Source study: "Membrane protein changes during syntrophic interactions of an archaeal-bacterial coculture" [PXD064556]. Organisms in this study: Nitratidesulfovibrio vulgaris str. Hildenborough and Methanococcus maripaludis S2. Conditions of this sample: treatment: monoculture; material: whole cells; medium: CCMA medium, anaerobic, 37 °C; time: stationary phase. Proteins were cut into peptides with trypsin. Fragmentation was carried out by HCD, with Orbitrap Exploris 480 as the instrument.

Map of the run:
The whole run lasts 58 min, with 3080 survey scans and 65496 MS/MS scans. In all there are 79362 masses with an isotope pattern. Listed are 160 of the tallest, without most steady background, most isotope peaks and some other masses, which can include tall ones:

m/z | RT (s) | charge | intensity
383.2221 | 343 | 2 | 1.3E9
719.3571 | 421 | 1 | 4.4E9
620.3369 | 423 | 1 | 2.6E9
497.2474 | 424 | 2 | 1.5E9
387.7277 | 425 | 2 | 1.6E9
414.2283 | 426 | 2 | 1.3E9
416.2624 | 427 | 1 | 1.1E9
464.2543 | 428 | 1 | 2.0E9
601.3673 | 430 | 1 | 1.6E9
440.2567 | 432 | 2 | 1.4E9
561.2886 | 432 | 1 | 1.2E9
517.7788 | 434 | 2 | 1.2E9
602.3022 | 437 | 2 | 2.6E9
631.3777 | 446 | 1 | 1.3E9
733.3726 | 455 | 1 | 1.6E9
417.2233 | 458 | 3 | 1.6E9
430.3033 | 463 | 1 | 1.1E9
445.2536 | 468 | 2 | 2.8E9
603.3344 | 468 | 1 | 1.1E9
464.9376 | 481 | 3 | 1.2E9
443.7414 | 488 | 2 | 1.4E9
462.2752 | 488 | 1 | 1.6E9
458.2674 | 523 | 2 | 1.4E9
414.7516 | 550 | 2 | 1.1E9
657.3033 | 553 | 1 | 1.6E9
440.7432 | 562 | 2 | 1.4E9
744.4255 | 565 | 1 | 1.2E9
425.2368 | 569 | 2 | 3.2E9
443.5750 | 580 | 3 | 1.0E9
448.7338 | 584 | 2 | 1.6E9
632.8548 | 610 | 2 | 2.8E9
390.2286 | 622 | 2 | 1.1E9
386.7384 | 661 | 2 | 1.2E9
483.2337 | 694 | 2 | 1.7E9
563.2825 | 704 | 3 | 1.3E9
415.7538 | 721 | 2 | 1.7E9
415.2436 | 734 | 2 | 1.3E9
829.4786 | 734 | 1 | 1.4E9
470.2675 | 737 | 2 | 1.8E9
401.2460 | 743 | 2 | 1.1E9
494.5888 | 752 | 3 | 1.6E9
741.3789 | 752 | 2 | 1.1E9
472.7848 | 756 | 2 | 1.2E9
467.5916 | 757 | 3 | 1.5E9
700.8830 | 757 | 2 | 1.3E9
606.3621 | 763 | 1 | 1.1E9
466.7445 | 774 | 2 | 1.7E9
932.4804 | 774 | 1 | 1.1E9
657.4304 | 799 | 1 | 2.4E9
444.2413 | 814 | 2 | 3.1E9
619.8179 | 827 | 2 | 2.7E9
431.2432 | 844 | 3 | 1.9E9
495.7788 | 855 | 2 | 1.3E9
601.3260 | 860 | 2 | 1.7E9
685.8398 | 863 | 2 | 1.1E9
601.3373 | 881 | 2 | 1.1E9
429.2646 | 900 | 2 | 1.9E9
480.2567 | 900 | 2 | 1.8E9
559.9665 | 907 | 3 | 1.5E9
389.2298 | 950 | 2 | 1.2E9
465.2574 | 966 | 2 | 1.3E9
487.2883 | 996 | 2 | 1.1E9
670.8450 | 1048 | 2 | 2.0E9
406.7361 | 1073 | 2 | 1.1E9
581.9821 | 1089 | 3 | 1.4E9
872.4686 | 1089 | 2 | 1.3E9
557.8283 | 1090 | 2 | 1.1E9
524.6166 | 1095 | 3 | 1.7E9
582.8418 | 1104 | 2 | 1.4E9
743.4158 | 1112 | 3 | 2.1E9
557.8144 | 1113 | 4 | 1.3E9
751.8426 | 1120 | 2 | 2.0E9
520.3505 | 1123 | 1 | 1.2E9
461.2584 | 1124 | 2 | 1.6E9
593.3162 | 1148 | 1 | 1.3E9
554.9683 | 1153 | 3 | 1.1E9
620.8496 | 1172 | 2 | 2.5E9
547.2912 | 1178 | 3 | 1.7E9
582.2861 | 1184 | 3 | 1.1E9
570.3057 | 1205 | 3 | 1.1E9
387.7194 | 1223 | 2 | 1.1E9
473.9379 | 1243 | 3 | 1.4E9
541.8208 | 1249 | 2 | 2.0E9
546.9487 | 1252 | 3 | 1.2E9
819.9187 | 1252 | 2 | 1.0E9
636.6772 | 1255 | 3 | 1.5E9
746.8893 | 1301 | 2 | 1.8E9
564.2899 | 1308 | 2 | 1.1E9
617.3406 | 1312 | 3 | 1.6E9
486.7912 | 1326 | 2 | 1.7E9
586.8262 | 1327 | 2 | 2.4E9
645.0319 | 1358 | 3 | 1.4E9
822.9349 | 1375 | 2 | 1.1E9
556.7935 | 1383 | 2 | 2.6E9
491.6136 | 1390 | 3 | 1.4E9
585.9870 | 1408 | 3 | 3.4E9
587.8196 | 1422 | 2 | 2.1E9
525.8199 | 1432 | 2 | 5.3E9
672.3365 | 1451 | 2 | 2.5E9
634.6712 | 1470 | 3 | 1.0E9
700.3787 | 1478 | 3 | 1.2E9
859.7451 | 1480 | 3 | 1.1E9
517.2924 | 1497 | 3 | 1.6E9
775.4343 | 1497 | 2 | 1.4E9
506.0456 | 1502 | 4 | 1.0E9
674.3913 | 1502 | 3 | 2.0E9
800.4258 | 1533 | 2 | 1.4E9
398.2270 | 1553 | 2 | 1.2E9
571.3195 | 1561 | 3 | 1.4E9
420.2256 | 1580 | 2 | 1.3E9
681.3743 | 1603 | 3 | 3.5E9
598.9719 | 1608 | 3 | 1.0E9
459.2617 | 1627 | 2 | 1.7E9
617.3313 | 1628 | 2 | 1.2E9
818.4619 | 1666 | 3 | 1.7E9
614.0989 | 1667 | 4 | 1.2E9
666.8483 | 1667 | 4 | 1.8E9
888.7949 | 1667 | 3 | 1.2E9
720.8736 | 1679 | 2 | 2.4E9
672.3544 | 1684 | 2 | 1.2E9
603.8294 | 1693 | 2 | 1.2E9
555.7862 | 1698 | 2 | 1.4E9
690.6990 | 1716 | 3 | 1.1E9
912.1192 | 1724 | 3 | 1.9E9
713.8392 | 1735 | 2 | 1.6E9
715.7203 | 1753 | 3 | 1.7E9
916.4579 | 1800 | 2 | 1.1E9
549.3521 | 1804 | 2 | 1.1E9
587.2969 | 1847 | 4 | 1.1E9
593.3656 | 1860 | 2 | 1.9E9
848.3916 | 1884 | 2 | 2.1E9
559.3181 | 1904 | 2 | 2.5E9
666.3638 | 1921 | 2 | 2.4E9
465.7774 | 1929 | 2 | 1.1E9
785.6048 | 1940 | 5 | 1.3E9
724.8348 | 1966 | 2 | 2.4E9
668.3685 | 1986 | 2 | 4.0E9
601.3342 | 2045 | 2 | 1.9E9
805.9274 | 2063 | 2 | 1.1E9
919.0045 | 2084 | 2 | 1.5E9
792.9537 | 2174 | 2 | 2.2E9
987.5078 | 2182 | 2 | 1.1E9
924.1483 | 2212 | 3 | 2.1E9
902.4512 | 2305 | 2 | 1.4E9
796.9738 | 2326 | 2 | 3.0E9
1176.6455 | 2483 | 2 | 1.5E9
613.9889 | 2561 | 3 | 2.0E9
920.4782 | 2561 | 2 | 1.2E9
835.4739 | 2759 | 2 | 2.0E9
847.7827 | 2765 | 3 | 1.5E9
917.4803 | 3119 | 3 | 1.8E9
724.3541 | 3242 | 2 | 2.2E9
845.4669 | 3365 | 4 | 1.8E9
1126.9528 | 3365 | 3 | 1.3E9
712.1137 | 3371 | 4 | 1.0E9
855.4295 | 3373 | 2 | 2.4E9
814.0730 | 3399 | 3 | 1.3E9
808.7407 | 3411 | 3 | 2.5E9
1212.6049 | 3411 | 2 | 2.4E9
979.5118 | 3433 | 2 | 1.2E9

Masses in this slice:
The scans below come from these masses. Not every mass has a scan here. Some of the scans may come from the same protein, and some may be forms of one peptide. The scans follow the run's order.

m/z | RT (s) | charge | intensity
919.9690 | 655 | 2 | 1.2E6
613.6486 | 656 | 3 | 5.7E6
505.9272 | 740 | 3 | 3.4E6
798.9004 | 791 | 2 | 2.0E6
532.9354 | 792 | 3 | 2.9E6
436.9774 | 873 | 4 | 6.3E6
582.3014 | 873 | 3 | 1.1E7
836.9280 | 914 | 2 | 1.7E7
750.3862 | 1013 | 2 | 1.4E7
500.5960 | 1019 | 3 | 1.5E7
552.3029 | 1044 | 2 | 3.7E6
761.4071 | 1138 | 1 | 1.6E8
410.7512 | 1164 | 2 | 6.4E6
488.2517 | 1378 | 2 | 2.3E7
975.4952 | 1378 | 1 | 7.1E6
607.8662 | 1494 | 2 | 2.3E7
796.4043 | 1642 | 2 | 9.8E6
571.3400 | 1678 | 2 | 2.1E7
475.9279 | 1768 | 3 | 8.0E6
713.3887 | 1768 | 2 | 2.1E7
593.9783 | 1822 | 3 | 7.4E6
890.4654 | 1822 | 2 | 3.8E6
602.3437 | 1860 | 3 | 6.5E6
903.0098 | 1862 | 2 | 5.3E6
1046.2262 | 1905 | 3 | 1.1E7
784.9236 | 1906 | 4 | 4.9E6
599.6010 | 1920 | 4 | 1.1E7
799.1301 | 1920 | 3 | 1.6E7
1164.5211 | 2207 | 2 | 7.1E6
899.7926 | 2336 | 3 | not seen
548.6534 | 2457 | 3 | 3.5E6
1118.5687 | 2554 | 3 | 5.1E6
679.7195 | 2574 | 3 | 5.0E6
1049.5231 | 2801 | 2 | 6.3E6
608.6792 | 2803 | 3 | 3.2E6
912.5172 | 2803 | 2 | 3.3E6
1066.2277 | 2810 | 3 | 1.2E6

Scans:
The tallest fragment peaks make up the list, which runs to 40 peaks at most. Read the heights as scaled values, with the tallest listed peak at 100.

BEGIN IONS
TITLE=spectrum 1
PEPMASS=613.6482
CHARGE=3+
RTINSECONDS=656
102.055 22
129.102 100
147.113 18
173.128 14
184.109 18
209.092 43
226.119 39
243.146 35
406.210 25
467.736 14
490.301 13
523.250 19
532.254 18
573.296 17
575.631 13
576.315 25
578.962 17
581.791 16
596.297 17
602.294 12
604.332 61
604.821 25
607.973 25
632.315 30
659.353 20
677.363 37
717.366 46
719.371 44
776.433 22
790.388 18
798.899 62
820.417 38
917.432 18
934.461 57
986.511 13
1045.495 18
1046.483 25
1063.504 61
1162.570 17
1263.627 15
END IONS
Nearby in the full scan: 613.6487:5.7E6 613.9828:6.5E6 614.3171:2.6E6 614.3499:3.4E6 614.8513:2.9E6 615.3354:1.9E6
Likeliest peptide: NKYGITVENTDNTNKK, probability 99%
Ion assignments:
102.055	Imm-E
129.102	y1-H2O
147.113	y1
226.119	b2-NH3
243.146	b2
406.210	b3
467.736	y8²⁺
490.301	y4
523.250	y9-H2O²⁺
532.254	y9²⁺
575.631	y15³⁺
576.315	b5
581.791	y10²⁺
607.973	prec-NH3³⁺
632.315	y11²⁺
659.353	b6-H2O
677.363	b6
717.366	y13²⁺
719.371	y6
776.433	b7
790.388	y14-NH3²⁺
798.899	y14²⁺
820.417	y7
917.432	y8-NH3
934.461	y8
1045.495	y9-H2O
1046.483	y9-NH3
1063.504	y9
1162.570	y10
1263.627	y11

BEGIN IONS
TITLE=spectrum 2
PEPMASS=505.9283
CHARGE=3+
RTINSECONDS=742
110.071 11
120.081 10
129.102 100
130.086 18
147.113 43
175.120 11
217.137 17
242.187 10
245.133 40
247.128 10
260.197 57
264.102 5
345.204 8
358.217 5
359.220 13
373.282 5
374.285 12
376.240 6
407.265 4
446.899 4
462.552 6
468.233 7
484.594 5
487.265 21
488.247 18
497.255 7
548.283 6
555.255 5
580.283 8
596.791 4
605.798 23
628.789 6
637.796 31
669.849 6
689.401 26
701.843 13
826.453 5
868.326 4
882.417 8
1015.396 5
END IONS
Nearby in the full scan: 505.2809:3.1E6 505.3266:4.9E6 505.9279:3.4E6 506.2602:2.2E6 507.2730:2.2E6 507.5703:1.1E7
Likeliest peptide: LKDGEM[+15.9949]HPNAFIK, probability 99%
Ion assignments:
110.071	Imm-H
120.081	Imm-F
129.102	y1-H2O
130.086	y1-NH3
147.113	y1
242.187	b2
260.197	y2
345.204	y6²⁺
407.265	y3
468.233	y12³⁺
484.594	prec-CH4SO³⁺
548.283	y10-CH4SO²⁺
555.255	b10²⁺
580.283	y10²⁺
605.798	y11-CH4SO²⁺
628.789	b11²⁺
637.796	y11²⁺
669.849	y12-CH4SO²⁺
689.401	y6
701.843	y12²⁺
826.453	y7

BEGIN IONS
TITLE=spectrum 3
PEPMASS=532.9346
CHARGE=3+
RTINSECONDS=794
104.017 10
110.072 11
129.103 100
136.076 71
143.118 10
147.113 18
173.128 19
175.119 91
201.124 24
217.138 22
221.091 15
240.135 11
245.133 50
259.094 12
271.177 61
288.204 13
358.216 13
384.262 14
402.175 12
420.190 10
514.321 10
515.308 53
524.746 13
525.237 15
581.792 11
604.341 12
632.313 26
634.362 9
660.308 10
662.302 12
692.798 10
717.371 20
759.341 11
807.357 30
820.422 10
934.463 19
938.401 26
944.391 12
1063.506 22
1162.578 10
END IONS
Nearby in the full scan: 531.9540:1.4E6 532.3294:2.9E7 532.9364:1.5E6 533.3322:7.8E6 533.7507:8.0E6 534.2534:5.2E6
Against scan 1, the neutral mass is about 242.14 Da lighter. Shared peaks include scan 1's y1, y7, y8, y9, y10, y10²⁺, y11²⁺ and y13²⁺.
Likeliest peptide: YGITVENTDNTNKK, probability 99%
Ion assignments:
129.103	y1-H2O
136.076	Imm-Y
147.113	y1
221.091	b2
581.792	y10²⁺
604.341	y5
632.313	y11²⁺
717.371	y13²⁺
820.422	y7
934.463	y8
1063.506	y9
1162.578	y10

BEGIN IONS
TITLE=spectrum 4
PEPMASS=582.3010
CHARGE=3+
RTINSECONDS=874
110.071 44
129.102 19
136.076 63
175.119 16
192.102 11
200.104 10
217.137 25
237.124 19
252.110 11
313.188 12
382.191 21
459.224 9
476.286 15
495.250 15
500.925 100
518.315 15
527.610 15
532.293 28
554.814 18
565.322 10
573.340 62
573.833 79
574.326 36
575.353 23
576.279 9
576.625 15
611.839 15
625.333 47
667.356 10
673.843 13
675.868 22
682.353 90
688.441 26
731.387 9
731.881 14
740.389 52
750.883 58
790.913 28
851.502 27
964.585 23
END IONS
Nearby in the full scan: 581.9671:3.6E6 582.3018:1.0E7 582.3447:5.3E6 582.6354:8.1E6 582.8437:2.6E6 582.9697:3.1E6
Likeliest peptide: YTEQNHGLVEIERR at M+1, probability 99%
Ion assignments:
110.071	Imm-H
136.076	Imm-Y
175.119	y1
237.124	a2
527.610	y13³⁺
554.814	y9²⁺
611.839	y10²⁺
667.356	y11-NH3²⁺
675.868	y11²⁺
731.387	y12-H2O²⁺
731.881	y12-NH3²⁺
740.389	y12²⁺
790.913	y13²⁺

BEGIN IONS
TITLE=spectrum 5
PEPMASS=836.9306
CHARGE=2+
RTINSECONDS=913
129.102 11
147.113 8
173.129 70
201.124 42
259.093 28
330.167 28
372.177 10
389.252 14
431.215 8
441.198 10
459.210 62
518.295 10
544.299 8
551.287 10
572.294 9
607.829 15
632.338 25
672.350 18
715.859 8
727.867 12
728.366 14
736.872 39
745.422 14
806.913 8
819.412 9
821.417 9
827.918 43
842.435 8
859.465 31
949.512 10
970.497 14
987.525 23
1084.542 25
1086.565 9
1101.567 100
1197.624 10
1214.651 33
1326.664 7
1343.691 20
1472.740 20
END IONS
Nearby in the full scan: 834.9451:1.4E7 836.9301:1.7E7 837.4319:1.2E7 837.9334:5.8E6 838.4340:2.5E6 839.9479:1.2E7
Likeliest peptide: SIEEINQNLNENKK, probability 99%
Ion assignments:
129.102	y1-H2O
147.113	y1
173.129	a2
201.124	b2
259.093	EE internal
330.167	b3
372.177	IEE internal
389.252	y3
431.215	a4
441.198	b4-H2O
459.210	b4
518.295	y4
544.299	a5
551.287	y9²⁺
572.294	b5
607.829	y10²⁺
632.338	y5
672.350	y11²⁺
727.867	y12-H2O²⁺
728.366	y12-NH3²⁺
736.872	y12²⁺
745.422	y6
827.918	prec-H2O²⁺
842.435	y7-NH3
859.465	y7
970.497	y8-NH3
987.525	y8
1084.542	y9-NH3
1101.567	y9
1197.624	y10-NH3
1214.651	y10
1326.664	y11-NH3
1343.691	y11
1472.740	y12

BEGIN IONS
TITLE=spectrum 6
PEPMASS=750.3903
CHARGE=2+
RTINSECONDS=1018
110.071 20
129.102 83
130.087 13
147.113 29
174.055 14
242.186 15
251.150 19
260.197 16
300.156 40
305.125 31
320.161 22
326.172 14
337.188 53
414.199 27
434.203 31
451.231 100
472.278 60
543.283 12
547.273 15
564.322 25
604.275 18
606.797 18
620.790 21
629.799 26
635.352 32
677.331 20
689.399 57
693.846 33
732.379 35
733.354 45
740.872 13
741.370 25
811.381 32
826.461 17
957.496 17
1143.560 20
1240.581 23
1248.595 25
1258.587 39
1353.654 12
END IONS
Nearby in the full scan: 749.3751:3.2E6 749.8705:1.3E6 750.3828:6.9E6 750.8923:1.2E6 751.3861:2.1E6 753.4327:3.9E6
Against scan 2, this peptide measures about 16.00 Da lighter. Recurring here: scan 2's b2, y1, y2, y6 and y7. Shifted by that mass, divided by the ion's charge: that scan's b11²⁺ to 620.790, y11²⁺ to 629.799, y12²⁺ to 693.846.
Likeliest peptide: LKDGEMHPNAFIK, probability 99%
Ion assignments:
110.071	Imm-H
129.102	y1-H2O
130.087	y1-NH3
147.113	y1
242.186	b2
260.197	y2
543.283	b5
620.790	b11²⁺
629.799	y11²⁺
677.331	b12²⁺
689.399	y6
693.846	y12²⁺
811.381	b7
826.461	y7
957.496	y8
1143.560	y10
1240.581	b11
1258.587	y11
1353.654	b12

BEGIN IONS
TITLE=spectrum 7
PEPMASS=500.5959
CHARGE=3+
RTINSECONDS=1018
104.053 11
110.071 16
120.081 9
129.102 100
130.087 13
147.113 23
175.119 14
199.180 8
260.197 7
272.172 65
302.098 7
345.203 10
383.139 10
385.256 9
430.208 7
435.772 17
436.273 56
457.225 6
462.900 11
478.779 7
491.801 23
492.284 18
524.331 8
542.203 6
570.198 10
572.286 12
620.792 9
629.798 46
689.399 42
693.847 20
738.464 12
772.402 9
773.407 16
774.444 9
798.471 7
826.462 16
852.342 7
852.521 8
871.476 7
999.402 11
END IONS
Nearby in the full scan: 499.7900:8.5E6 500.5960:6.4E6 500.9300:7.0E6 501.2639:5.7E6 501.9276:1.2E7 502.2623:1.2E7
The same neutral mass as scan 6, in a different charge state and at about the same time. Shared peaks include scan 6's b11²⁺, y1, y2, y6, y7, y11²⁺ and y12²⁺.
Likeliest peptide: LKDGEMHPNAFIK, probability 99%
Ion assignments:
104.053	Imm-M
110.071	Imm-H
120.081	Imm-F
129.102	y1-H2O
130.087	y1-NH3
147.113	y1
260.197	y2
302.098	DGE internal
345.203	y6²⁺
430.208	PNAF internal
462.900	y12³⁺
572.286	y10²⁺
620.792	b11²⁺
629.798	y11²⁺
689.399	y6
693.847	y12²⁺
826.462	y7

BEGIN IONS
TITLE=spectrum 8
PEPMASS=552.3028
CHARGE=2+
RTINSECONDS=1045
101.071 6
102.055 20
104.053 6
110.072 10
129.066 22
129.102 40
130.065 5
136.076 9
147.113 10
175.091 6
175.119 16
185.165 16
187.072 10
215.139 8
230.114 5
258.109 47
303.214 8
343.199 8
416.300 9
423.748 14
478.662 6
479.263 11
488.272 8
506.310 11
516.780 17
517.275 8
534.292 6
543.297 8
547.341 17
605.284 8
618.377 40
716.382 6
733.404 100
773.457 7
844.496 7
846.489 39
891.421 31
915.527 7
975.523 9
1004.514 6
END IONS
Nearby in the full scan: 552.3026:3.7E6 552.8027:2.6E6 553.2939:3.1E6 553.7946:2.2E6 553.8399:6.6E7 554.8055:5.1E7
Likeliest peptide: AGEIDAMIRK, probability 99%
Ion assignments:
101.071	a2
102.055	Imm-E
104.053	Imm-M
129.066	b2
129.102	y1-H2O
147.113	y1
187.072	GE internal
230.114	a3
258.109	b3
303.214	y2
416.300	y3
423.748	y7²⁺
479.263	y8-H2O²⁺
488.272	y8²⁺
516.780	y9²⁺
543.297	prec-H2O²⁺
547.341	y4
618.377	y5
716.382	y6-NH3
733.404	y6
846.489	y7
975.523	y8

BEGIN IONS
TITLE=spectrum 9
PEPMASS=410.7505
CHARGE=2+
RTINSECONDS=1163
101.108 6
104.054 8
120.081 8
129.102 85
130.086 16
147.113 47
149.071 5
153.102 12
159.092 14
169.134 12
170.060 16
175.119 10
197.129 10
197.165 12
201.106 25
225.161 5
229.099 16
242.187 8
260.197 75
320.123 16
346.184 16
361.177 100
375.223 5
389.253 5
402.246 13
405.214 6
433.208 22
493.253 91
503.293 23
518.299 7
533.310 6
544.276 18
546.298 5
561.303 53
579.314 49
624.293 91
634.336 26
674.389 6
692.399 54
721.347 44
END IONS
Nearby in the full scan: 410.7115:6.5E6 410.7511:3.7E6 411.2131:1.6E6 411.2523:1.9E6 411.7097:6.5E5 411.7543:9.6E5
Likeliest peptide: KLGFDIK, probability 99%
Ion assignments:
101.108	a1
120.081	Imm-F
129.102	y1-H2O
130.086	y1-NH3
147.113	y1
225.161	b2-NH3
242.187	b2
260.197	y2
320.123	GFD internal
375.223	y3
433.208	LGFD internal
533.310	a5
544.276	b5-NH3
561.303	b5
579.314	y5
674.389	b6
692.399	y6
Likely also present: VPMFGNR [z=2] - y1 175.119, b2 197.129, y3 346.184, y4 493.253, y5 624.293, y6 721.347

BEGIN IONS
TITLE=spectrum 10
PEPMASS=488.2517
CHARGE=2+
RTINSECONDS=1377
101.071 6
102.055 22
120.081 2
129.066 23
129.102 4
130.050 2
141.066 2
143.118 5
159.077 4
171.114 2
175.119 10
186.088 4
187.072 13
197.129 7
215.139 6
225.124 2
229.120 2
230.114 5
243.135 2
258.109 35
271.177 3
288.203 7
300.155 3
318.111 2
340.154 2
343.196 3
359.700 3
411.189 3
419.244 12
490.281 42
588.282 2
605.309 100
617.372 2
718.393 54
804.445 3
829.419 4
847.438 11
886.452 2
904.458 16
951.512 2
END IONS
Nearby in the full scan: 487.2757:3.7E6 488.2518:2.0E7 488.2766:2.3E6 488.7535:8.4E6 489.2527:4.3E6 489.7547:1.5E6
Compared with scan 8, the neutral mass is about 128.10 Da lighter. The peaks in common include scan 8's b2 and b3. Moved by the same mass: that scan's y3 to 288.203 (y2 here), y4 to 419.244 (y3 here), y5 to 490.281 (y4 here), y6 to 605.309 (y5 here), y7 to 718.393 (y6 here).
Likeliest peptide: AGEIDAMIR, probability 99%
Ion assignments:
101.071	a2
102.055	Imm-E
129.066	b2
159.077	GE-CO internal
175.119	y1
187.072	GE internal
215.139	EI-CO internal
225.124	EI-H2O internal
229.120	ID internal
230.114	a3
243.135	EI internal
258.109	b3
271.177	y2-NH3
288.203	y2
300.155	GEI internal
318.111	DAM internal
359.700	y6²⁺
419.244	y3
490.281	y4
588.282	y5-NH3
605.309	y5
718.393	y6
829.419	y7-H2O
847.438	y7
886.452	y8-H2O
904.458	y8

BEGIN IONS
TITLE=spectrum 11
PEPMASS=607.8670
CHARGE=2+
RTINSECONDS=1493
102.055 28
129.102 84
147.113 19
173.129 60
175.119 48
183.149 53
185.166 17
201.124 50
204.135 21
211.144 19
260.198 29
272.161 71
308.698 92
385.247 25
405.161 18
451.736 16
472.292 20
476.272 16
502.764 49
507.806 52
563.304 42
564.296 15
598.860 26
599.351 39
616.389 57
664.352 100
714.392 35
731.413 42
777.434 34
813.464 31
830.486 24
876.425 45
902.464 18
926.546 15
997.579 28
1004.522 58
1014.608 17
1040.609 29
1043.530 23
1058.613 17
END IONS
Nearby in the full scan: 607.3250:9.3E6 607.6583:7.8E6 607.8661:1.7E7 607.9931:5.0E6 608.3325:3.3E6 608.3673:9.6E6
Likeliest peptide: SIALVDTALRR, probability 99%
Ion assignments:
173.129	a2
175.119	y1
201.124	b2
272.161	b3
308.698	y5²⁺
385.247	b4
472.292	y8²⁺
507.806	y9²⁺
598.860	prec-H2O²⁺
616.389	y5
714.392	y6-NH3
731.413	y6
813.464	y7-NH3
830.486	y7
926.546	y8-NH3
997.579	y9-NH3
1014.608	y9
1040.609	b10
Likely also present: VKELLEDSEITSTDIK [z=3] - y1 147.113, y2 260.198, y4 476.272, y5 563.304, y6 664.352, y7 777.434, b9 1043.530

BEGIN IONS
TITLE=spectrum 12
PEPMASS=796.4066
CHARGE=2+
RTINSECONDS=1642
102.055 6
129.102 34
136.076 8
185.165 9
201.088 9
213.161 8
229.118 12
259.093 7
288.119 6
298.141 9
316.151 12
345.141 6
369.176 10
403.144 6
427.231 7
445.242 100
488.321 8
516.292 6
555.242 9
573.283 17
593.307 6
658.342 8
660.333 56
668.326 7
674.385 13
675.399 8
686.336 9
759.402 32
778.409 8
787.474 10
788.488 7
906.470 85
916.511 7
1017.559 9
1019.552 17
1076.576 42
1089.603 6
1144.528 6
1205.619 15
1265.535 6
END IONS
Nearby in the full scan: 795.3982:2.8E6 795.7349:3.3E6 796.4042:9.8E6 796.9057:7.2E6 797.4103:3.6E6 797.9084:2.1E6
Likeliest peptide: LDSAEGIFVSGAPGSGK, probability 99%
Ion assignments:
102.055	Imm-E
129.102	y1-H2O
201.088	AE internal
229.118	b2
288.119	SAE internal
298.141	b3-H2O
316.151	b3
345.141	SAEG internal
369.176	b4-H2O
403.144	DSAE internal
427.231	y5-H2O
445.242	y5
555.242	b6-H2O
658.342	a7
660.333	y8
668.326	b7-H2O
686.336	b7
759.402	y9
906.470	y10
1019.552	y11
1076.576	y12
1205.619	y13

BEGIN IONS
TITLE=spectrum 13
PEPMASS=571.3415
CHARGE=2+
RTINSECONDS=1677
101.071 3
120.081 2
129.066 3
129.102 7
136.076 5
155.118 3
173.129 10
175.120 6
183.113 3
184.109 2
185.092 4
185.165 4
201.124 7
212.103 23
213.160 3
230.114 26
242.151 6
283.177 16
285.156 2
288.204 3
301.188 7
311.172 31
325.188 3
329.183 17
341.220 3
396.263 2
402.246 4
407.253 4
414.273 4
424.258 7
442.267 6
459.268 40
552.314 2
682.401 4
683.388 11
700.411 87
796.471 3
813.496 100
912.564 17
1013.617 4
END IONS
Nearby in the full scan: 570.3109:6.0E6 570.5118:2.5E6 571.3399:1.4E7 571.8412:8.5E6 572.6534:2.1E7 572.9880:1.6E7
Likeliest peptide: GATVIQLGNLR, probability 99%
Ion assignments:
101.071	a2
129.066	b2
173.129	TV-CO internal
175.120	y1
183.113	TV-H2O internal
185.165	VI-CO internal
201.124	TV internal
212.103	b3-H2O
213.160	VI internal
230.114	b3
242.151	IQ internal
285.156	LGN internal
288.204	y2
301.188	a4
311.172	b4-H2O
329.183	b4
341.220	VIQ internal
402.246	y3
407.253	y7²⁺
414.273	a5
424.258	b5-H2O
442.267	b5
459.268	y4
552.314	b6-H2O
683.388	y6-NH3
700.411	y6
796.471	y7-NH3
813.496	y7
912.564	y8
1013.617	y9

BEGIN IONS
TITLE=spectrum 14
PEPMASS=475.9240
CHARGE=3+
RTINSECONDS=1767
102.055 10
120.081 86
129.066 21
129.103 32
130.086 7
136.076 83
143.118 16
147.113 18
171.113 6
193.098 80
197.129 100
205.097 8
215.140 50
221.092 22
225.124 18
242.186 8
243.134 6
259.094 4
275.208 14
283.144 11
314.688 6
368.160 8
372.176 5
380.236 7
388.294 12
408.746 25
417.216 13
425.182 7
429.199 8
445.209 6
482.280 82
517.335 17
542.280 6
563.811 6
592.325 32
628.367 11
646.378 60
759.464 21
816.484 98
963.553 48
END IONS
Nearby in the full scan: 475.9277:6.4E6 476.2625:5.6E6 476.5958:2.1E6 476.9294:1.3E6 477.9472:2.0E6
Likeliest peptide: EIGYFGIEELKK, probability 90%
Ion assignments:
102.055	a1
120.081	Imm-F
129.103	y1-H2O
130.086	y1-NH3
136.076	Imm-Y
143.118	IG-CO internal
147.113	y1
171.113	IG internal
193.098	GY-CO internal
205.097	FG internal
215.140	a2
221.092	GY internal
225.124	b2-H2O
242.186	LK internal
243.134	b2
259.094	EE internal
275.208	y2
314.688	y5-H2O²⁺
368.160	GYF internal
372.176	IEE internal
380.236	y6²⁺
388.294	y3
408.746	y7²⁺
425.182	GYFG internal
429.199	GIEE internal
445.209	b4-H2O
482.280	y8²⁺
517.335	y4
563.811	y9²⁺
592.325	y10²⁺
628.367	y5-H2O
646.378	y5
759.464	y6
816.484	y7
963.553	y8

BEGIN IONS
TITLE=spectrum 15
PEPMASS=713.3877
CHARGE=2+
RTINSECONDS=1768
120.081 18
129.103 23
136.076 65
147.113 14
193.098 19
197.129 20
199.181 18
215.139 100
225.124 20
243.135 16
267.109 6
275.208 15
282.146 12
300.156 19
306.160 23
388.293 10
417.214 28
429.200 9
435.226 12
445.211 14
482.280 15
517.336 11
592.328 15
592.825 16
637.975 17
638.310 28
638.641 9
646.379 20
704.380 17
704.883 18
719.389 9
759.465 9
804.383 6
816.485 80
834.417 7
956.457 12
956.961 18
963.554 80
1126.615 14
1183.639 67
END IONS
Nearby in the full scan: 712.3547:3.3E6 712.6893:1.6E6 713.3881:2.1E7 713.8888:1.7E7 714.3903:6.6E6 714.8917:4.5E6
The same neutral mass as scan 14, in a different charge state and at about the same time. Shared peaks include scan 14's y3, y4, y5, y6, y7, y8, y8²⁺ and y10²⁺.
Likeliest peptide: EIGYFGIEELKK, probability 99%
Ion assignments:
120.081	Imm-F
129.103	y1-H2O
136.076	Imm-Y
147.113	y1
215.139	a2
225.124	b2-H2O
243.135	b2
275.208	y2
282.146	b3-H2O
300.156	b3
388.293	y3
429.200	GIEE internal
445.211	b4-H2O
482.280	y8²⁺
517.336	y4
592.328	y10²⁺
592.825	y10²⁺ isotope
646.379	y5
704.380	prec-H2O²⁺
704.883	prec-H2O²⁺ isotope
759.465	y6
816.485	y7
963.554	y8
1126.615	y9
1183.639	y10

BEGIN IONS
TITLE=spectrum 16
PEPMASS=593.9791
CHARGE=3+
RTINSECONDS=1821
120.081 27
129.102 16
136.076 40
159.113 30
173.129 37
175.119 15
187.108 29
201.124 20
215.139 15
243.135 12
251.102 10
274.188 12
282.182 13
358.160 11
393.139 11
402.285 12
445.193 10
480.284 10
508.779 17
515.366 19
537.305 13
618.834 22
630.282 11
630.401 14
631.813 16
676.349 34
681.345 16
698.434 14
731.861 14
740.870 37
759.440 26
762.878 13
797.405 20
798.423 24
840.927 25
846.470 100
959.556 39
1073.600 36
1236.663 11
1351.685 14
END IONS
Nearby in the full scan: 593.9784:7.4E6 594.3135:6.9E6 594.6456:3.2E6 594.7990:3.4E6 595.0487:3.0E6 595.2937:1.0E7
Likeliest peptide: VSLEDYNLSEDLKVR, probability 99%
Ion assignments:
136.076	Imm-Y
159.113	a2
173.129	SL-CO internal
175.119	y1
187.108	b2
201.124	SL internal
215.139	LE-CO internal
243.135	LE internal
274.188	y2
282.182	b3-H2O
358.160	LED internal
393.139	DYN internal
402.285	y3
445.193	SLED internal
480.284	y8²⁺
515.366	y4
537.305	y9²⁺
618.834	y10²⁺
630.401	y5
676.349	y11²⁺
731.861	y12-H2O²⁺
740.870	y12²⁺
759.440	y6
797.405	y13²⁺
840.927	y14²⁺
846.470	y7
959.556	y8
1073.600	y9
1236.663	y10
1351.685	y11

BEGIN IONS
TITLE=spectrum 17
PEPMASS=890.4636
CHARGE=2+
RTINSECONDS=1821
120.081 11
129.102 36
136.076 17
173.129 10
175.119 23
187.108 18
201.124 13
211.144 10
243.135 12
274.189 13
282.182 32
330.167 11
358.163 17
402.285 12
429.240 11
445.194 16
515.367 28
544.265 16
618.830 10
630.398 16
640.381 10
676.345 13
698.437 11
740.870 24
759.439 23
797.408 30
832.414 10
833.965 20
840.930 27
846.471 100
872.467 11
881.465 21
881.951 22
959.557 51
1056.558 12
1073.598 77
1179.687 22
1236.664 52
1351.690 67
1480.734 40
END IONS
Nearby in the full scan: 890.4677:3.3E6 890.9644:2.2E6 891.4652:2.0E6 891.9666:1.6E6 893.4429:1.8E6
Same neutral mass as scan 16, at another charge and at about the same time. The peaks in common include that scan's y9, y10, y10²⁺, y11, y11²⁺, y12²⁺, y13²⁺ and y14²⁺.
Likeliest peptide: VSLEDYNLSEDLKVR, probability 99%
Ion assignments:
136.076	Imm-Y
173.129	SL-CO internal
175.119	y1
187.108	b2
201.124	SL internal
243.135	LE internal
274.189	y2
282.182	b3-H2O
330.167	SLE internal
358.163	LED internal
402.285	y3
429.240	b4
445.194	SLED internal
515.367	y4
544.265	b5
618.830	y10²⁺
630.398	y5
676.345	y11²⁺
740.870	y12²⁺
759.439	y6
797.408	y13²⁺
832.414	y14-NH3²⁺
840.930	y14²⁺
846.471	y7
881.465	prec-H2O²⁺
881.951	prec-NH3²⁺
959.557	y8
1073.598	y9
1236.664	y10
1351.690	y11
1480.734	y12

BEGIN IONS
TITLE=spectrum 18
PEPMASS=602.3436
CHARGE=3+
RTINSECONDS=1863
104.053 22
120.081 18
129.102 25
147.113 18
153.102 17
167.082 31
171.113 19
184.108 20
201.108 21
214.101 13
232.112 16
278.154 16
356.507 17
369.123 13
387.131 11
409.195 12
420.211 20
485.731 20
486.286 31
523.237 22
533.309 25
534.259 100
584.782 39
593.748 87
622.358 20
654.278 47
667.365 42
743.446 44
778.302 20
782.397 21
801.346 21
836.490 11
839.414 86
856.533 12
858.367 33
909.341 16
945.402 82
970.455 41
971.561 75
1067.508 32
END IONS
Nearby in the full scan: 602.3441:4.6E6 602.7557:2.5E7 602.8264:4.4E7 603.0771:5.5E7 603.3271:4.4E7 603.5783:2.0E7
Likeliest peptide: IGELNELTVTLPYSKK, probability 90%
Ion assignments:
129.102	y1-H2O
147.113	y1
153.102	b2-H2O
171.113	b2
622.358	y5
836.490	y7
Likely also present: QMSGFMNMMK [z=2] - y2 278.154, y3 409.195, y4 523.237, y5 654.278, y6 801.346, y7 858.367, y8 945.402

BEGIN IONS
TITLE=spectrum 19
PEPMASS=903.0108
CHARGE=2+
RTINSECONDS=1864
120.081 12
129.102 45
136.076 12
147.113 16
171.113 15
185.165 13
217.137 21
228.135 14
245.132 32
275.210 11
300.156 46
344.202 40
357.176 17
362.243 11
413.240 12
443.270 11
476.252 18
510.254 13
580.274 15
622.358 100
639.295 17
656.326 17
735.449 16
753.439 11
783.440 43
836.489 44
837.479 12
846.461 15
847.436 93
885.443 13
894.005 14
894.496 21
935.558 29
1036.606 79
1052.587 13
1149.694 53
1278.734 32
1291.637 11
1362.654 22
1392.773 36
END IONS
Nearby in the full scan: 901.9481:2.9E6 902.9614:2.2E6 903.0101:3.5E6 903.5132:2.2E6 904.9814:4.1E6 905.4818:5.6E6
Same neutral mass as scan 18, in a different charge state and at about the same time. Shared peaks include scan 18's b2, y1, y5 and y7.
Likeliest peptide: IGELNELTVTLPYSKK, probability 99%
Ion assignments:
129.102	y1-H2O
136.076	Imm-Y
147.113	y1
171.113	b2
228.135	LN internal
275.210	y2
300.156	b3
357.176	ELN internal
362.243	y3
413.240	b4
476.252	PYSK internal
510.254	b5-NH3
622.358	y5
639.295	b6-NH3
656.326	b6
735.449	y6
753.439	y13²⁺
836.489	y7
846.461	y15²⁺
894.005	prec-H2O²⁺
894.496	prec-NH3²⁺
935.558	y8
1036.606	y9
1149.694	y10
1278.734	y11
1392.773	y12

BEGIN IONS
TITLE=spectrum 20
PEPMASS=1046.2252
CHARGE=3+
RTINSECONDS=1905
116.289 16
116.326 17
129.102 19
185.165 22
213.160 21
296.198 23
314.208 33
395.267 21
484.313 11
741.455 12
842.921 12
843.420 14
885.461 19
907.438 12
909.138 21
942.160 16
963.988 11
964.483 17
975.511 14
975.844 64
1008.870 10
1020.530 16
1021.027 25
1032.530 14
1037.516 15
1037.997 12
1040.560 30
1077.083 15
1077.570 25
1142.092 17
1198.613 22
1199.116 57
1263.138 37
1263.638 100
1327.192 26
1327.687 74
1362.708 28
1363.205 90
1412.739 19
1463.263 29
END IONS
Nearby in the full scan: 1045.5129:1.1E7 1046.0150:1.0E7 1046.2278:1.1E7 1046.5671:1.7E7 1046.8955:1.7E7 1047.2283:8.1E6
Likeliest peptide: LVTVAKENEILIEYYGERPSTGEVSLAR, probability 45%; alternatively LVTVAKENEILLEYYGERPSTGEVSLAR, probability 45%
Leucine and isoleucine cannot be told apart here.
Ion assignments for the leading candidate:
185.165	a2
213.160	b2
296.198	b3-H2O
314.208	b3
395.267	b4-H2O
484.313	b5
741.455	b7
842.921	y15²⁺
843.420	y15²⁺ isotope
907.438	y16²⁺
963.988	y17²⁺
964.483	y17²⁺ isotope
975.511	y26³⁺
1020.530	y18²⁺
1021.027	y18²⁺ isotope
1040.560	prec-NH3³⁺
1077.083	y19²⁺
1198.613	y21²⁺
1199.116	y21²⁺ isotope
1263.138	y22²⁺
1263.638	y22²⁺ isotope
1327.192	y23²⁺
1327.687	y23²⁺ isotope
1362.708	y24²⁺

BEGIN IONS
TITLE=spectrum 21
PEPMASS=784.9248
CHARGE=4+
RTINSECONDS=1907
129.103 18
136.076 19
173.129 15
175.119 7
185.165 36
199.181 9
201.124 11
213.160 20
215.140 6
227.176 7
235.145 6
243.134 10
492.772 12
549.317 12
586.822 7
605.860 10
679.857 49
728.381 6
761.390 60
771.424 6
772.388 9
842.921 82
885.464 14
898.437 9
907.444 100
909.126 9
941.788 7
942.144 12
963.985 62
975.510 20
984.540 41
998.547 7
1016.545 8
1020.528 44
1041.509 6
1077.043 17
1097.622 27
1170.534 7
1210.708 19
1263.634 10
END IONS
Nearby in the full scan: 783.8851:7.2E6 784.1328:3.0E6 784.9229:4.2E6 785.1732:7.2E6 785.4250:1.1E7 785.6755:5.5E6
Likeliest peptide: LVTVAKENEILIEYYGERPSTGEVSLAR, probability 45%; alternatively LVTVAKENEILLEYYGERPSTGEVSLAR, probability 45%
Leucine and isoleucine cannot be told apart here.
Ion assignments for the leading candidate:
136.076	Imm-Y
173.129	VT-CO internal
175.119	y1
185.165	a2
199.181	IL-CO internal
201.124	VT internal
213.160	b2
215.140	EI-CO internal
227.176	IL internal
243.134	EI internal
492.772	b9²⁺
549.317	b10²⁺
586.822	y11²⁺
605.860	b11²⁺
679.857	y13²⁺
761.390	y14²⁺
842.921	y15²⁺
898.437	y16-H2O²⁺
907.444	y16²⁺
963.985	y17²⁺
975.510	y26³⁺
984.540	b9
1016.545	y10
1020.528	y18²⁺
1097.622	b10
1210.708	b11

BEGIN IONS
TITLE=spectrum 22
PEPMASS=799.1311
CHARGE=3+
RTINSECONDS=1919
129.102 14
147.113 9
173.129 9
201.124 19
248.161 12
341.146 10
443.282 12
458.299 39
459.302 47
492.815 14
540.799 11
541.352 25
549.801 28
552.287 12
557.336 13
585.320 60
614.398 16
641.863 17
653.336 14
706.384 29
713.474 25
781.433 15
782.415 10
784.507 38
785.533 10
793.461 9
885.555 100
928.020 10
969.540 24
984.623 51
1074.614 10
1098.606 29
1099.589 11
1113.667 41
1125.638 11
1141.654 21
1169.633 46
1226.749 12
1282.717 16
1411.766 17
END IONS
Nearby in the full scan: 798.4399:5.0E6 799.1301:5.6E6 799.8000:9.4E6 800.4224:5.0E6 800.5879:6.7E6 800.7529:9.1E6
Likeliest peptide: ISIARPPFSEALEVTAVRPITK, probability 99%
Ion assignments:
129.102	y1-H2O
147.113	y1
173.129	a2
201.124	b2
248.161	y2
443.282	y8²⁺
458.299	y4
492.815	y9²⁺
540.799	b10-H2O²⁺
541.352	b5
549.801	b10²⁺
557.336	y10²⁺
585.320	b11²⁺
614.398	y5
641.863	b12²⁺
706.384	b13²⁺
713.474	y6
784.507	y7
793.461	prec-NH3³⁺
885.555	y8
928.020	y17²⁺
984.623	y9
1074.614	b20²⁺
1098.606	b10
1113.667	y10
1141.654	y21²⁺
1169.633	b11
1226.749	y11
1282.717	b12
1411.766	b13

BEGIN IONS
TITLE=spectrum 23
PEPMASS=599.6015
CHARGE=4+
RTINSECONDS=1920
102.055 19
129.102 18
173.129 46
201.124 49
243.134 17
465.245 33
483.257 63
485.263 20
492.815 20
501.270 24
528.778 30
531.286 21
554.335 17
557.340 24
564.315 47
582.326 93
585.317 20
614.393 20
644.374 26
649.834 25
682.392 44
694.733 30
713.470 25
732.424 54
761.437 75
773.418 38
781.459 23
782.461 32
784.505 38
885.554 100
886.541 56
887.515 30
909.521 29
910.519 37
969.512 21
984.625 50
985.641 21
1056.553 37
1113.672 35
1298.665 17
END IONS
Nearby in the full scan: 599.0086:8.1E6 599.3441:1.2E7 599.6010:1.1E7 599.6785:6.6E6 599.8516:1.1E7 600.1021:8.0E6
Same neutral mass as scan 22, at another charge and at about the same time. Shared peaks include scan 22's y5, y6, y7, y8, y9, y9²⁺, y10 and y10²⁺.
Likeliest peptide: ISIARPPFSEALEVTAVRPITK, probability 90%
Ion assignments:
102.055	Imm-E
129.102	y1-H2O
173.129	a2
201.124	b2
243.134	LE internal
492.815	y9²⁺
557.340	y10²⁺
585.317	b11²⁺
614.393	y5
694.733	y19³⁺
713.470	y6
732.424	y20³⁺
761.437	y21³⁺
784.505	y7
885.554	y8
984.625	y9
1113.672	y10
Likely also present: VRIPDTVQIEIELRN [z=3] - y5 644.374, b6 682.392, y6 773.418, b7 781.459, b8 909.521

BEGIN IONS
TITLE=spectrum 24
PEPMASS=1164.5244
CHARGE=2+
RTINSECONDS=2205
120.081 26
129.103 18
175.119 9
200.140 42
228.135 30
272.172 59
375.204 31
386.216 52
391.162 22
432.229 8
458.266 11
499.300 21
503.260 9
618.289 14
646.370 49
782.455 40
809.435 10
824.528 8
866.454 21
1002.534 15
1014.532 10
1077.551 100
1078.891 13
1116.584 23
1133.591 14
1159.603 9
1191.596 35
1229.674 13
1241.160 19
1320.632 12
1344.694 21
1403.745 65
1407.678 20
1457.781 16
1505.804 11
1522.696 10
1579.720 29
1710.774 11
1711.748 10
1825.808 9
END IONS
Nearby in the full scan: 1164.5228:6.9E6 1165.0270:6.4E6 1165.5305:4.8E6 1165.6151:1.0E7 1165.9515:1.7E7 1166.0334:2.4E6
Likeliest peptide: NLFGADMGDSENPNGYFINPR, probability 99%
Ion assignments:
120.081	Imm-F
175.119	y1
200.140	a2
228.135	b2
272.172	y2
375.204	b3
386.216	y3
391.162	FGAD internal
432.229	b4
499.300	y4
503.260	b5
618.289	b6
646.370	y5
809.435	y6
866.454	y7
1077.551	y9
1191.596	y10
1320.632	y11
1407.678	y12
1522.696	y13
1579.720	y14
1710.774	y15
Likely also present: IFNGAGKPLDGGPEIIAEEKLDINGYPLNPVSR [z=3] - y7 782.455, y9 1002.534, y10 1116.584, y11 1229.674, y12 1344.694, y13 1457.781

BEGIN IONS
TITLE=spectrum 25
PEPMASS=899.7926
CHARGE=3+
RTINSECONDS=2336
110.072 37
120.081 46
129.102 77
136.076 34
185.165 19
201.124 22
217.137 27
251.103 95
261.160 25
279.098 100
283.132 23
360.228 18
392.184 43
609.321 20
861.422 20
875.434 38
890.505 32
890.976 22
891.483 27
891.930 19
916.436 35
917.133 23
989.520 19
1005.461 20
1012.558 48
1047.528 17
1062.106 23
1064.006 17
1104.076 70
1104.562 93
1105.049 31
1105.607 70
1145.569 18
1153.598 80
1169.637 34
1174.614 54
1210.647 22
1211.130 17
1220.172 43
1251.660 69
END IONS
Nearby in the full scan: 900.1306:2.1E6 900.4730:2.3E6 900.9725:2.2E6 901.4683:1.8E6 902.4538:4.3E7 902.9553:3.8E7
Likeliest peptide: DYIVNDNIQGWKPYTPAIGEYLK, probability 90%
Ion assignments:
129.102	y1-H2O
136.076	Imm-Y
251.103	a2
279.098	b2
392.184	b3
609.321	y5
890.505	y8
989.520	y17²⁺
1104.076	y19²⁺
1153.598	y20²⁺
1251.660	y11

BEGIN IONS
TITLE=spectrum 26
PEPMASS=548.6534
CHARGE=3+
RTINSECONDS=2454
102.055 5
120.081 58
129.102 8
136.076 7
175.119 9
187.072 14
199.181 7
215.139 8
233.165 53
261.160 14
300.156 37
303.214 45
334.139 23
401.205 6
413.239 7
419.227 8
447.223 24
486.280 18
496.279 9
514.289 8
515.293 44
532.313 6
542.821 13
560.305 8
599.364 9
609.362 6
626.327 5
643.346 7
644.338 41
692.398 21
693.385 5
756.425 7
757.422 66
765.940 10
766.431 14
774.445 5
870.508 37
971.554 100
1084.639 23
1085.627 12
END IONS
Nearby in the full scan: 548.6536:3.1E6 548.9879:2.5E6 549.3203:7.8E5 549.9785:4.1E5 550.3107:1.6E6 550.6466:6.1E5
Likeliest peptide: IFGELITLIEPDKR, probability 99%
Ion assignments:
102.055	Imm-E
120.081	Imm-F
175.119	y1
187.072	GE internal
215.139	IT internal
233.165	a2
261.160	b2
300.156	GEL internal
303.214	y2
334.139	FGE internal
413.239	GELI internal
419.227	a4
447.223	b4
486.280	y8²⁺
515.293	y4
532.313	a5
542.821	y9²⁺
560.305	b5
599.364	y10²⁺
626.327	y5-H2O
644.338	y5
692.398	y12²⁺
756.425	b7-H2O
757.422	y6
774.445	b7
870.508	y7
971.554	y8
1084.639	y9

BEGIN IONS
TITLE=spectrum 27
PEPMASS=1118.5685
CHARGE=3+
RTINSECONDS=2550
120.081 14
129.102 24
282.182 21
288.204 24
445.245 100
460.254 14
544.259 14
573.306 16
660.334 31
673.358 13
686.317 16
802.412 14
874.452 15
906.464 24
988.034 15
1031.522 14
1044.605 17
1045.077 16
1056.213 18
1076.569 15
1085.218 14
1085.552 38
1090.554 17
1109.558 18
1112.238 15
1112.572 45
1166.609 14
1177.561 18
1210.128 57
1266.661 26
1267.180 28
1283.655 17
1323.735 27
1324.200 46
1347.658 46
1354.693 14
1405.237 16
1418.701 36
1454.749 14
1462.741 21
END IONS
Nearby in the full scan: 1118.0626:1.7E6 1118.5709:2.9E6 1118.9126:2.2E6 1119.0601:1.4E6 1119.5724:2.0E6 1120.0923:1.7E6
Likeliest peptide: VSLEDYNLSEDLKVRLDSAEGIFVSGAPGSGK at M+1, probability 75%; alternatively VSLEDYN[+0.9840]LSEDLKVRLDSAEGIFVSGAPGSGK, probability 10%
A deamidated peptide is hard to tell from a heavier isotope of the unmodified one.
Ion assignments for the leading candidate:
120.081	Imm-F
129.102	y1-H2O
282.182	b3-H2O
445.245	y5
544.259	b5
573.306	y7
660.334	y8
874.452	y18²⁺
906.464	y10
988.034	y20²⁺
1076.569	y12
1085.218	y31³⁺
1085.552	y31³⁺ isotope
1112.238	prec-H2O³⁺
1112.572	prec-NH3³⁺
1166.609	y23²⁺
1210.128	y24²⁺
1266.661	y25²⁺
1405.237	y27²⁺
1454.749	b27²⁺
1462.741	y28²⁺

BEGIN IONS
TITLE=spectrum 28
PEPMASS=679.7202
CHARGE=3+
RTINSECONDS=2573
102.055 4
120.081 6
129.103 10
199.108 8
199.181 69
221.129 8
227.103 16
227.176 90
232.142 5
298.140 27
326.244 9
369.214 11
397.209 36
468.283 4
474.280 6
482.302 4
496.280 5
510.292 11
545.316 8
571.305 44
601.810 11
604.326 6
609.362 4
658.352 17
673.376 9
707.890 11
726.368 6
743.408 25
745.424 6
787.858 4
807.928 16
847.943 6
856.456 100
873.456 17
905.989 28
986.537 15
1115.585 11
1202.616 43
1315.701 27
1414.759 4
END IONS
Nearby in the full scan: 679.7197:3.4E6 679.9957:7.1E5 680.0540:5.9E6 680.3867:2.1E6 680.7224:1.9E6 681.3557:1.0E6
Likeliest peptide: IIVPEAVISELEAQANKGR, probability 99%
Ion assignments:
102.055	Imm-E
199.108	PE-CO internal
199.181	a2
227.103	PE internal
227.176	b2
232.142	y2
298.140	PEA internal
326.244	b3
397.209	VPEA internal
474.280	y4
510.292	PEAVI internal
545.316	y5
571.305	y16³⁺
601.810	y11²⁺
604.326	y17³⁺
658.352	y12²⁺
673.376	y6
707.890	y13²⁺
743.408	y14²⁺
807.928	y15²⁺
847.943	y16-NH3²⁺
856.456	y16²⁺
873.456	y8
905.989	y17²⁺
986.537	y9
1115.585	y10
1202.616	y11
1315.701	y12
1414.759	y13

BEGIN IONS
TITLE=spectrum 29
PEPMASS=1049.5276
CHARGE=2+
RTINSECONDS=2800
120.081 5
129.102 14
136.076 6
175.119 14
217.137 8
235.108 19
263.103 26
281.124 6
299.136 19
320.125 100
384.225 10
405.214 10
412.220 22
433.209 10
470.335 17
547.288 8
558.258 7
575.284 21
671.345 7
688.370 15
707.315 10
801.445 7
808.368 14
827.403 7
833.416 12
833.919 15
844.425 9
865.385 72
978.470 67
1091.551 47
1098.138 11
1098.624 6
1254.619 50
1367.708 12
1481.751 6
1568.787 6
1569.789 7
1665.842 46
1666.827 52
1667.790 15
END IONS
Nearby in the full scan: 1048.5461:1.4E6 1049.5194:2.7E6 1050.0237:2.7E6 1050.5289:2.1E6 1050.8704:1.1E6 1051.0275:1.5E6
Likeliest peptide: DFGLPSNLYILGTMNTADR, probability 99%
Ion assignments:
120.081	Imm-F
136.076	Imm-Y
175.119	y1
235.108	a2
263.103	b2
281.124	PSN-H2O internal
299.136	PSN internal
320.125	b3
405.214	a4
412.220	LPSN internal
433.209	b4
558.258	y5-H2O
575.284	PSNLY internal
688.370	PSNLYI internal
707.315	y6
808.368	y7
827.403	b8-NH3
833.416	y15²⁺
833.919	y15²⁺ isotope
844.425	b8
865.385	y8
978.470	y9
1091.551	y10
1254.619	y11
1367.708	y12
1481.751	y13
1568.787	y14
1569.789	y14 isotope
1665.842	y15

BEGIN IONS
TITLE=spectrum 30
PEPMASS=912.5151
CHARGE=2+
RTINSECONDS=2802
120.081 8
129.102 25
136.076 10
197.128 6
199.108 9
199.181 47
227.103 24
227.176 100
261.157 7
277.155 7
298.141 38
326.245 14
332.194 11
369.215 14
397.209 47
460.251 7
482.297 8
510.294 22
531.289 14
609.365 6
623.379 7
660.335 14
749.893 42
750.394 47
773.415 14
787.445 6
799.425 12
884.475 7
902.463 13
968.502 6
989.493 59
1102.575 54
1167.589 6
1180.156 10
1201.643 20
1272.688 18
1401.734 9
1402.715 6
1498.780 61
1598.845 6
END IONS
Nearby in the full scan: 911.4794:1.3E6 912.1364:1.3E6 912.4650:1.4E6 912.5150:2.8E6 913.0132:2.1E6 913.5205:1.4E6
Against scan 28, this peptide measures about 213.12 Da lighter. Recurring here: scan 28's b2 and b3. Shifted by that mass: that scan's y4 to 261.157 (y2 here), y5 to 332.194 (y3 here), y6 to 460.251 (y4 here), y8 to 660.335 (y6 here), y9 to 773.415 (y7 here).
Likeliest peptide: IIVPEAVISELEAQANK, probability 99%
Ion assignments:
129.102	y1-H2O
197.128	VP internal
199.108	PE-CO internal
199.181	a2
227.103	PE internal
227.176	b2
261.157	y2
298.141	PEA internal
326.245	b3
332.194	y3
397.209	VPEA internal
460.251	y4
510.294	PEAVI internal
531.289	y5
623.379	b6
660.335	y6
749.893	y14²⁺
750.394	y14²⁺ isotope
773.415	y7
799.425	y15²⁺
902.463	y8
989.493	y9
1102.575	y10
1201.643	y11
1272.688	y12
1401.734	y13
1498.780	y14

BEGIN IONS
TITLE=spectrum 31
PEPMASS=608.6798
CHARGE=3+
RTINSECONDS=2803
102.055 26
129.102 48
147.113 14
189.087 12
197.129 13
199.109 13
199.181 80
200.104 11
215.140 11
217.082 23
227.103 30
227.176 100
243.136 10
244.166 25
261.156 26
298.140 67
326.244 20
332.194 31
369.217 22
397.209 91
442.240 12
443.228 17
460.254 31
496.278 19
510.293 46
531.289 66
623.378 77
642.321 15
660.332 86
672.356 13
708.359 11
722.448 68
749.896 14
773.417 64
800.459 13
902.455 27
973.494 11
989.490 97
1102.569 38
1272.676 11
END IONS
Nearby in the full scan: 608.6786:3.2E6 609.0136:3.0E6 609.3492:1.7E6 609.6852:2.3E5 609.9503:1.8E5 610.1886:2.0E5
The same neutral mass as scan 30, at another charge and at about the same time. Recurring here: that scan's y5, y6, y7, y8, y9, y10, y12 and y14²⁺.
Likeliest peptide: IIVPEAVISELEAQANK, probability 99%
Ion assignments:
102.055	Imm-E
129.102	y1-H2O
147.113	y1
189.087	SE-CO internal
197.129	VP internal
199.109	PE-CO internal
199.181	a2
200.104	AQ internal
215.140	EL-CO internal
217.082	SE internal
227.103	PE internal
227.176	b2
243.136	EL internal
261.156	y2
298.140	PEA internal
326.244	b3
332.194	y3
397.209	VPEA internal
442.240	y4-H2O
443.228	y4-NH3
460.254	y4
510.293	PEAVI internal
531.289	y5
623.378	b6
642.321	y6-H2O
660.332	y6
722.448	b7
749.896	y14²⁺
773.417	y7
902.455	y8
989.490	y9
1102.569	y10
1272.676	y12

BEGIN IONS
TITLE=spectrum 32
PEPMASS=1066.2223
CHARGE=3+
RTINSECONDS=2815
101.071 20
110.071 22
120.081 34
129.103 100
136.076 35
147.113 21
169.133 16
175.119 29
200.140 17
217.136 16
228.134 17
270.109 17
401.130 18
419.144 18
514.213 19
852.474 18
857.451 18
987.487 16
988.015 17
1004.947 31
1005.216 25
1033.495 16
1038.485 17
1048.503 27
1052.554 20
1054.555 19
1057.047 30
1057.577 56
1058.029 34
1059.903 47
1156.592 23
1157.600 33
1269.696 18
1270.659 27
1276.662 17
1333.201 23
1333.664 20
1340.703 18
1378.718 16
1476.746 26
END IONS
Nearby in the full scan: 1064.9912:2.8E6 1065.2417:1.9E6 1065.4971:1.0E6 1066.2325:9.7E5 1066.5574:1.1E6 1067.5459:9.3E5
Likeliest peptide: DTDSILFTSDKIQYNLAIAQNIDAHFLK at M+2, probability 50%; alternatively DTDSILFTSDKIQYN[+0.9840]LAIAQNIDAHFLK at M+1, probability 5%
A deamidated peptide is hard to tell from a heavier isotope of the unmodified one.
Ion assignments for the leading candidate:
101.071	Imm-Q
110.071	Imm-H
120.081	Imm-F
129.103	y1-H2O
136.076	Imm-Y
147.113	y1
401.130	b4-H2O
419.144	b4
514.213	b5-H2O
857.451	y15-NH3²⁺
1156.592	y10
1157.600	y10 isotope
1269.696	y11

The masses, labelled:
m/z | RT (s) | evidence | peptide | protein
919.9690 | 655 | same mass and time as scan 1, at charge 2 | NKYGITVENTDNTNKK | ATP/GTP-binding site motif A (P-loop) (Q6LZ74)
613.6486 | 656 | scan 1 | NKYGITVENTDNTNKK | ATP/GTP-binding site motif A (P-loop) (Q6LZ74)
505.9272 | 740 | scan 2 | LKDGEM[+15.9949]HPNAFIK | ATP/GTP-binding site motif A (P-loop) (Q6LZ74)
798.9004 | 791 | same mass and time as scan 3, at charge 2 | YGITVENTDNTNKK | ATP/GTP-binding site motif A (P-loop) (Q6LZ74)
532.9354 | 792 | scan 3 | YGITVENTDNTNKK | ATP/GTP-binding site motif A (P-loop) (Q6LZ74)
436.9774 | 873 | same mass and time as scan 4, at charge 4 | YTEQNHGLVEIERR at M+1 | Hypothetical nucleotide binding protein (Q6M0I9)
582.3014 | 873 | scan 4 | YTEQNHGLVEIERR at M+1 | Hypothetical nucleotide binding protein (Q6M0I9)
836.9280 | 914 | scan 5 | SIEEINQNLNENKK | Hypothetical nucleotide binding protein (Q6M0I9)
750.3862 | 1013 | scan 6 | LKDGEMHPNAFIK | ATP/GTP-binding site motif A (P-loop) (Q6LZ74)
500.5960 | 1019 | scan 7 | LKDGEMHPNAFIK | ATP/GTP-binding site motif A (P-loop) (Q6LZ74)
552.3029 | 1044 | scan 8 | AGEIDAMIRK | Hypothetical nucleotide binding protein (Q6M0I9)
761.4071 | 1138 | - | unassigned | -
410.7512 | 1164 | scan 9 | KLGFDIK | ATP/GTP-binding site motif A (P-loop) (Q6LZ74)
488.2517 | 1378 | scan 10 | AGEIDAMIR | Hypothetical nucleotide binding protein (Q6M0I9)
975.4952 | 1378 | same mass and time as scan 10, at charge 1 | AGEIDAMIR | Hypothetical nucleotide binding protein (Q6M0I9)
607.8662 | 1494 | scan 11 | SIALVDTALRR | ATP/GTP-binding site motif A (P-loop) (Q6LZ74)
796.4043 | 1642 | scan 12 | LDSAEGIFVSGAPGSGK | Hypothetical nucleotide binding protein (Q6M0I9)
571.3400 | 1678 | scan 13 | GATVIQLGNLR | Hypothetical nucleotide binding protein (Q6M0I9)
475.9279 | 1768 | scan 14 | EIGYFGIEELKK | Hypothetical nucleotide binding protein (Q6M0I9)
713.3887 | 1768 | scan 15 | EIGYFGIEELKK | Hypothetical nucleotide binding protein (Q6M0I9)
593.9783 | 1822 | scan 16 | VSLEDYNLSEDLKVR | Hypothetical nucleotide binding protein (Q6M0I9)
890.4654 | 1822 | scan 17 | VSLEDYNLSEDLKVR | Hypothetical nucleotide binding protein (Q6M0I9)
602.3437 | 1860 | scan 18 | IGELNELTVTLPYSKK | ATP/GTP-binding site motif A (P-loop) (Q6LZ74)
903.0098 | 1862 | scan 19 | IGELNELTVTLPYSKK | ATP/GTP-binding site motif A (P-loop) (Q6LZ74)
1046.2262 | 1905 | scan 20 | LVTVAKENEILIEYYGERPSTGEVSLAR (I or L uncertain) | Hypothetical nucleotide binding protein (Q6M0I9)
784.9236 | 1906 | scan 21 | LVTVAKENEILIEYYGERPSTGEVSLAR (I or L uncertain) | Hypothetical nucleotide binding protein (Q6M0I9)
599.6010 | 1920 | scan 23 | ISIARPPFSEALEVTAVRPITK | Hypothetical nucleotide binding protein (Q6M0I9)
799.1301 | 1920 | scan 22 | ISIARPPFSEALEVTAVRPITK | Hypothetical nucleotide binding protein (Q6M0I9)
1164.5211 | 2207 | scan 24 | NLFGADMGDSENPNGYFINPR | ATP/GTP-binding site motif A (P-loop) (Q6LZ74)
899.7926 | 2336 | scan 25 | DYIVNDNIQGWKPYTPAIGEYLK | ATP/GTP-binding site motif A (P-loop) (Q6LZ74)
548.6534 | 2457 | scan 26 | IFGELITLIEPDKR | ATP/GTP-binding site motif A (P-loop) (Q6LZ74)
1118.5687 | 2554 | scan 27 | VSLEDYNLSEDLKVRLDSAEGIFVSGAPGSGK at M+1 (uncertain) | Hypothetical nucleotide binding protein (Q6M0I9)
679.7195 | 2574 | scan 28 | IIVPEAVISELEAQANKGR | Hypothetical nucleotide binding protein (Q6M0I9)
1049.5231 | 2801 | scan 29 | DFGLPSNLYILGTMNTADR | ATP/GTP-binding site motif A (P-loop) (Q6LZ74)
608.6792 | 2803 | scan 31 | IIVPEAVISELEAQANK | Hypothetical nucleotide binding protein (Q6M0I9)
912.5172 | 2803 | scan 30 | IIVPEAVISELEAQANK | Hypothetical nucleotide binding protein (Q6M0I9)
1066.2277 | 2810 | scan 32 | DTDSILFTSDKIQYNLAIAQNIDAHFLK at M+2 (only a guess) | Hypothetical nucleotide binding protein (Q6M0I9), if the peptide is right

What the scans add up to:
- Scans 1, 2, 3, 6, 7, 9, 11, 18, 19, 24, 25, 26 and 29: 10 peptides of ATP/GTP-binding site motif A (P-loop) (MMP0755, Q6LZ74). These scans cover residues 326-364, 380-439, 452-458 and 559-592 of its 604 residues.
- Scans 4, 5, 8, 10, 12, 13, 14, 15, 16, 17, 20, 21, 22, 23, 27, 28, 30 and 31: 13 peptides of Hypothetical nucleotide binding protein (MMP0281, Q6M0I9). These scans cover residues 2-15, 47-115 and 210-288 of its 630 residues. Scan 32 may belong here too.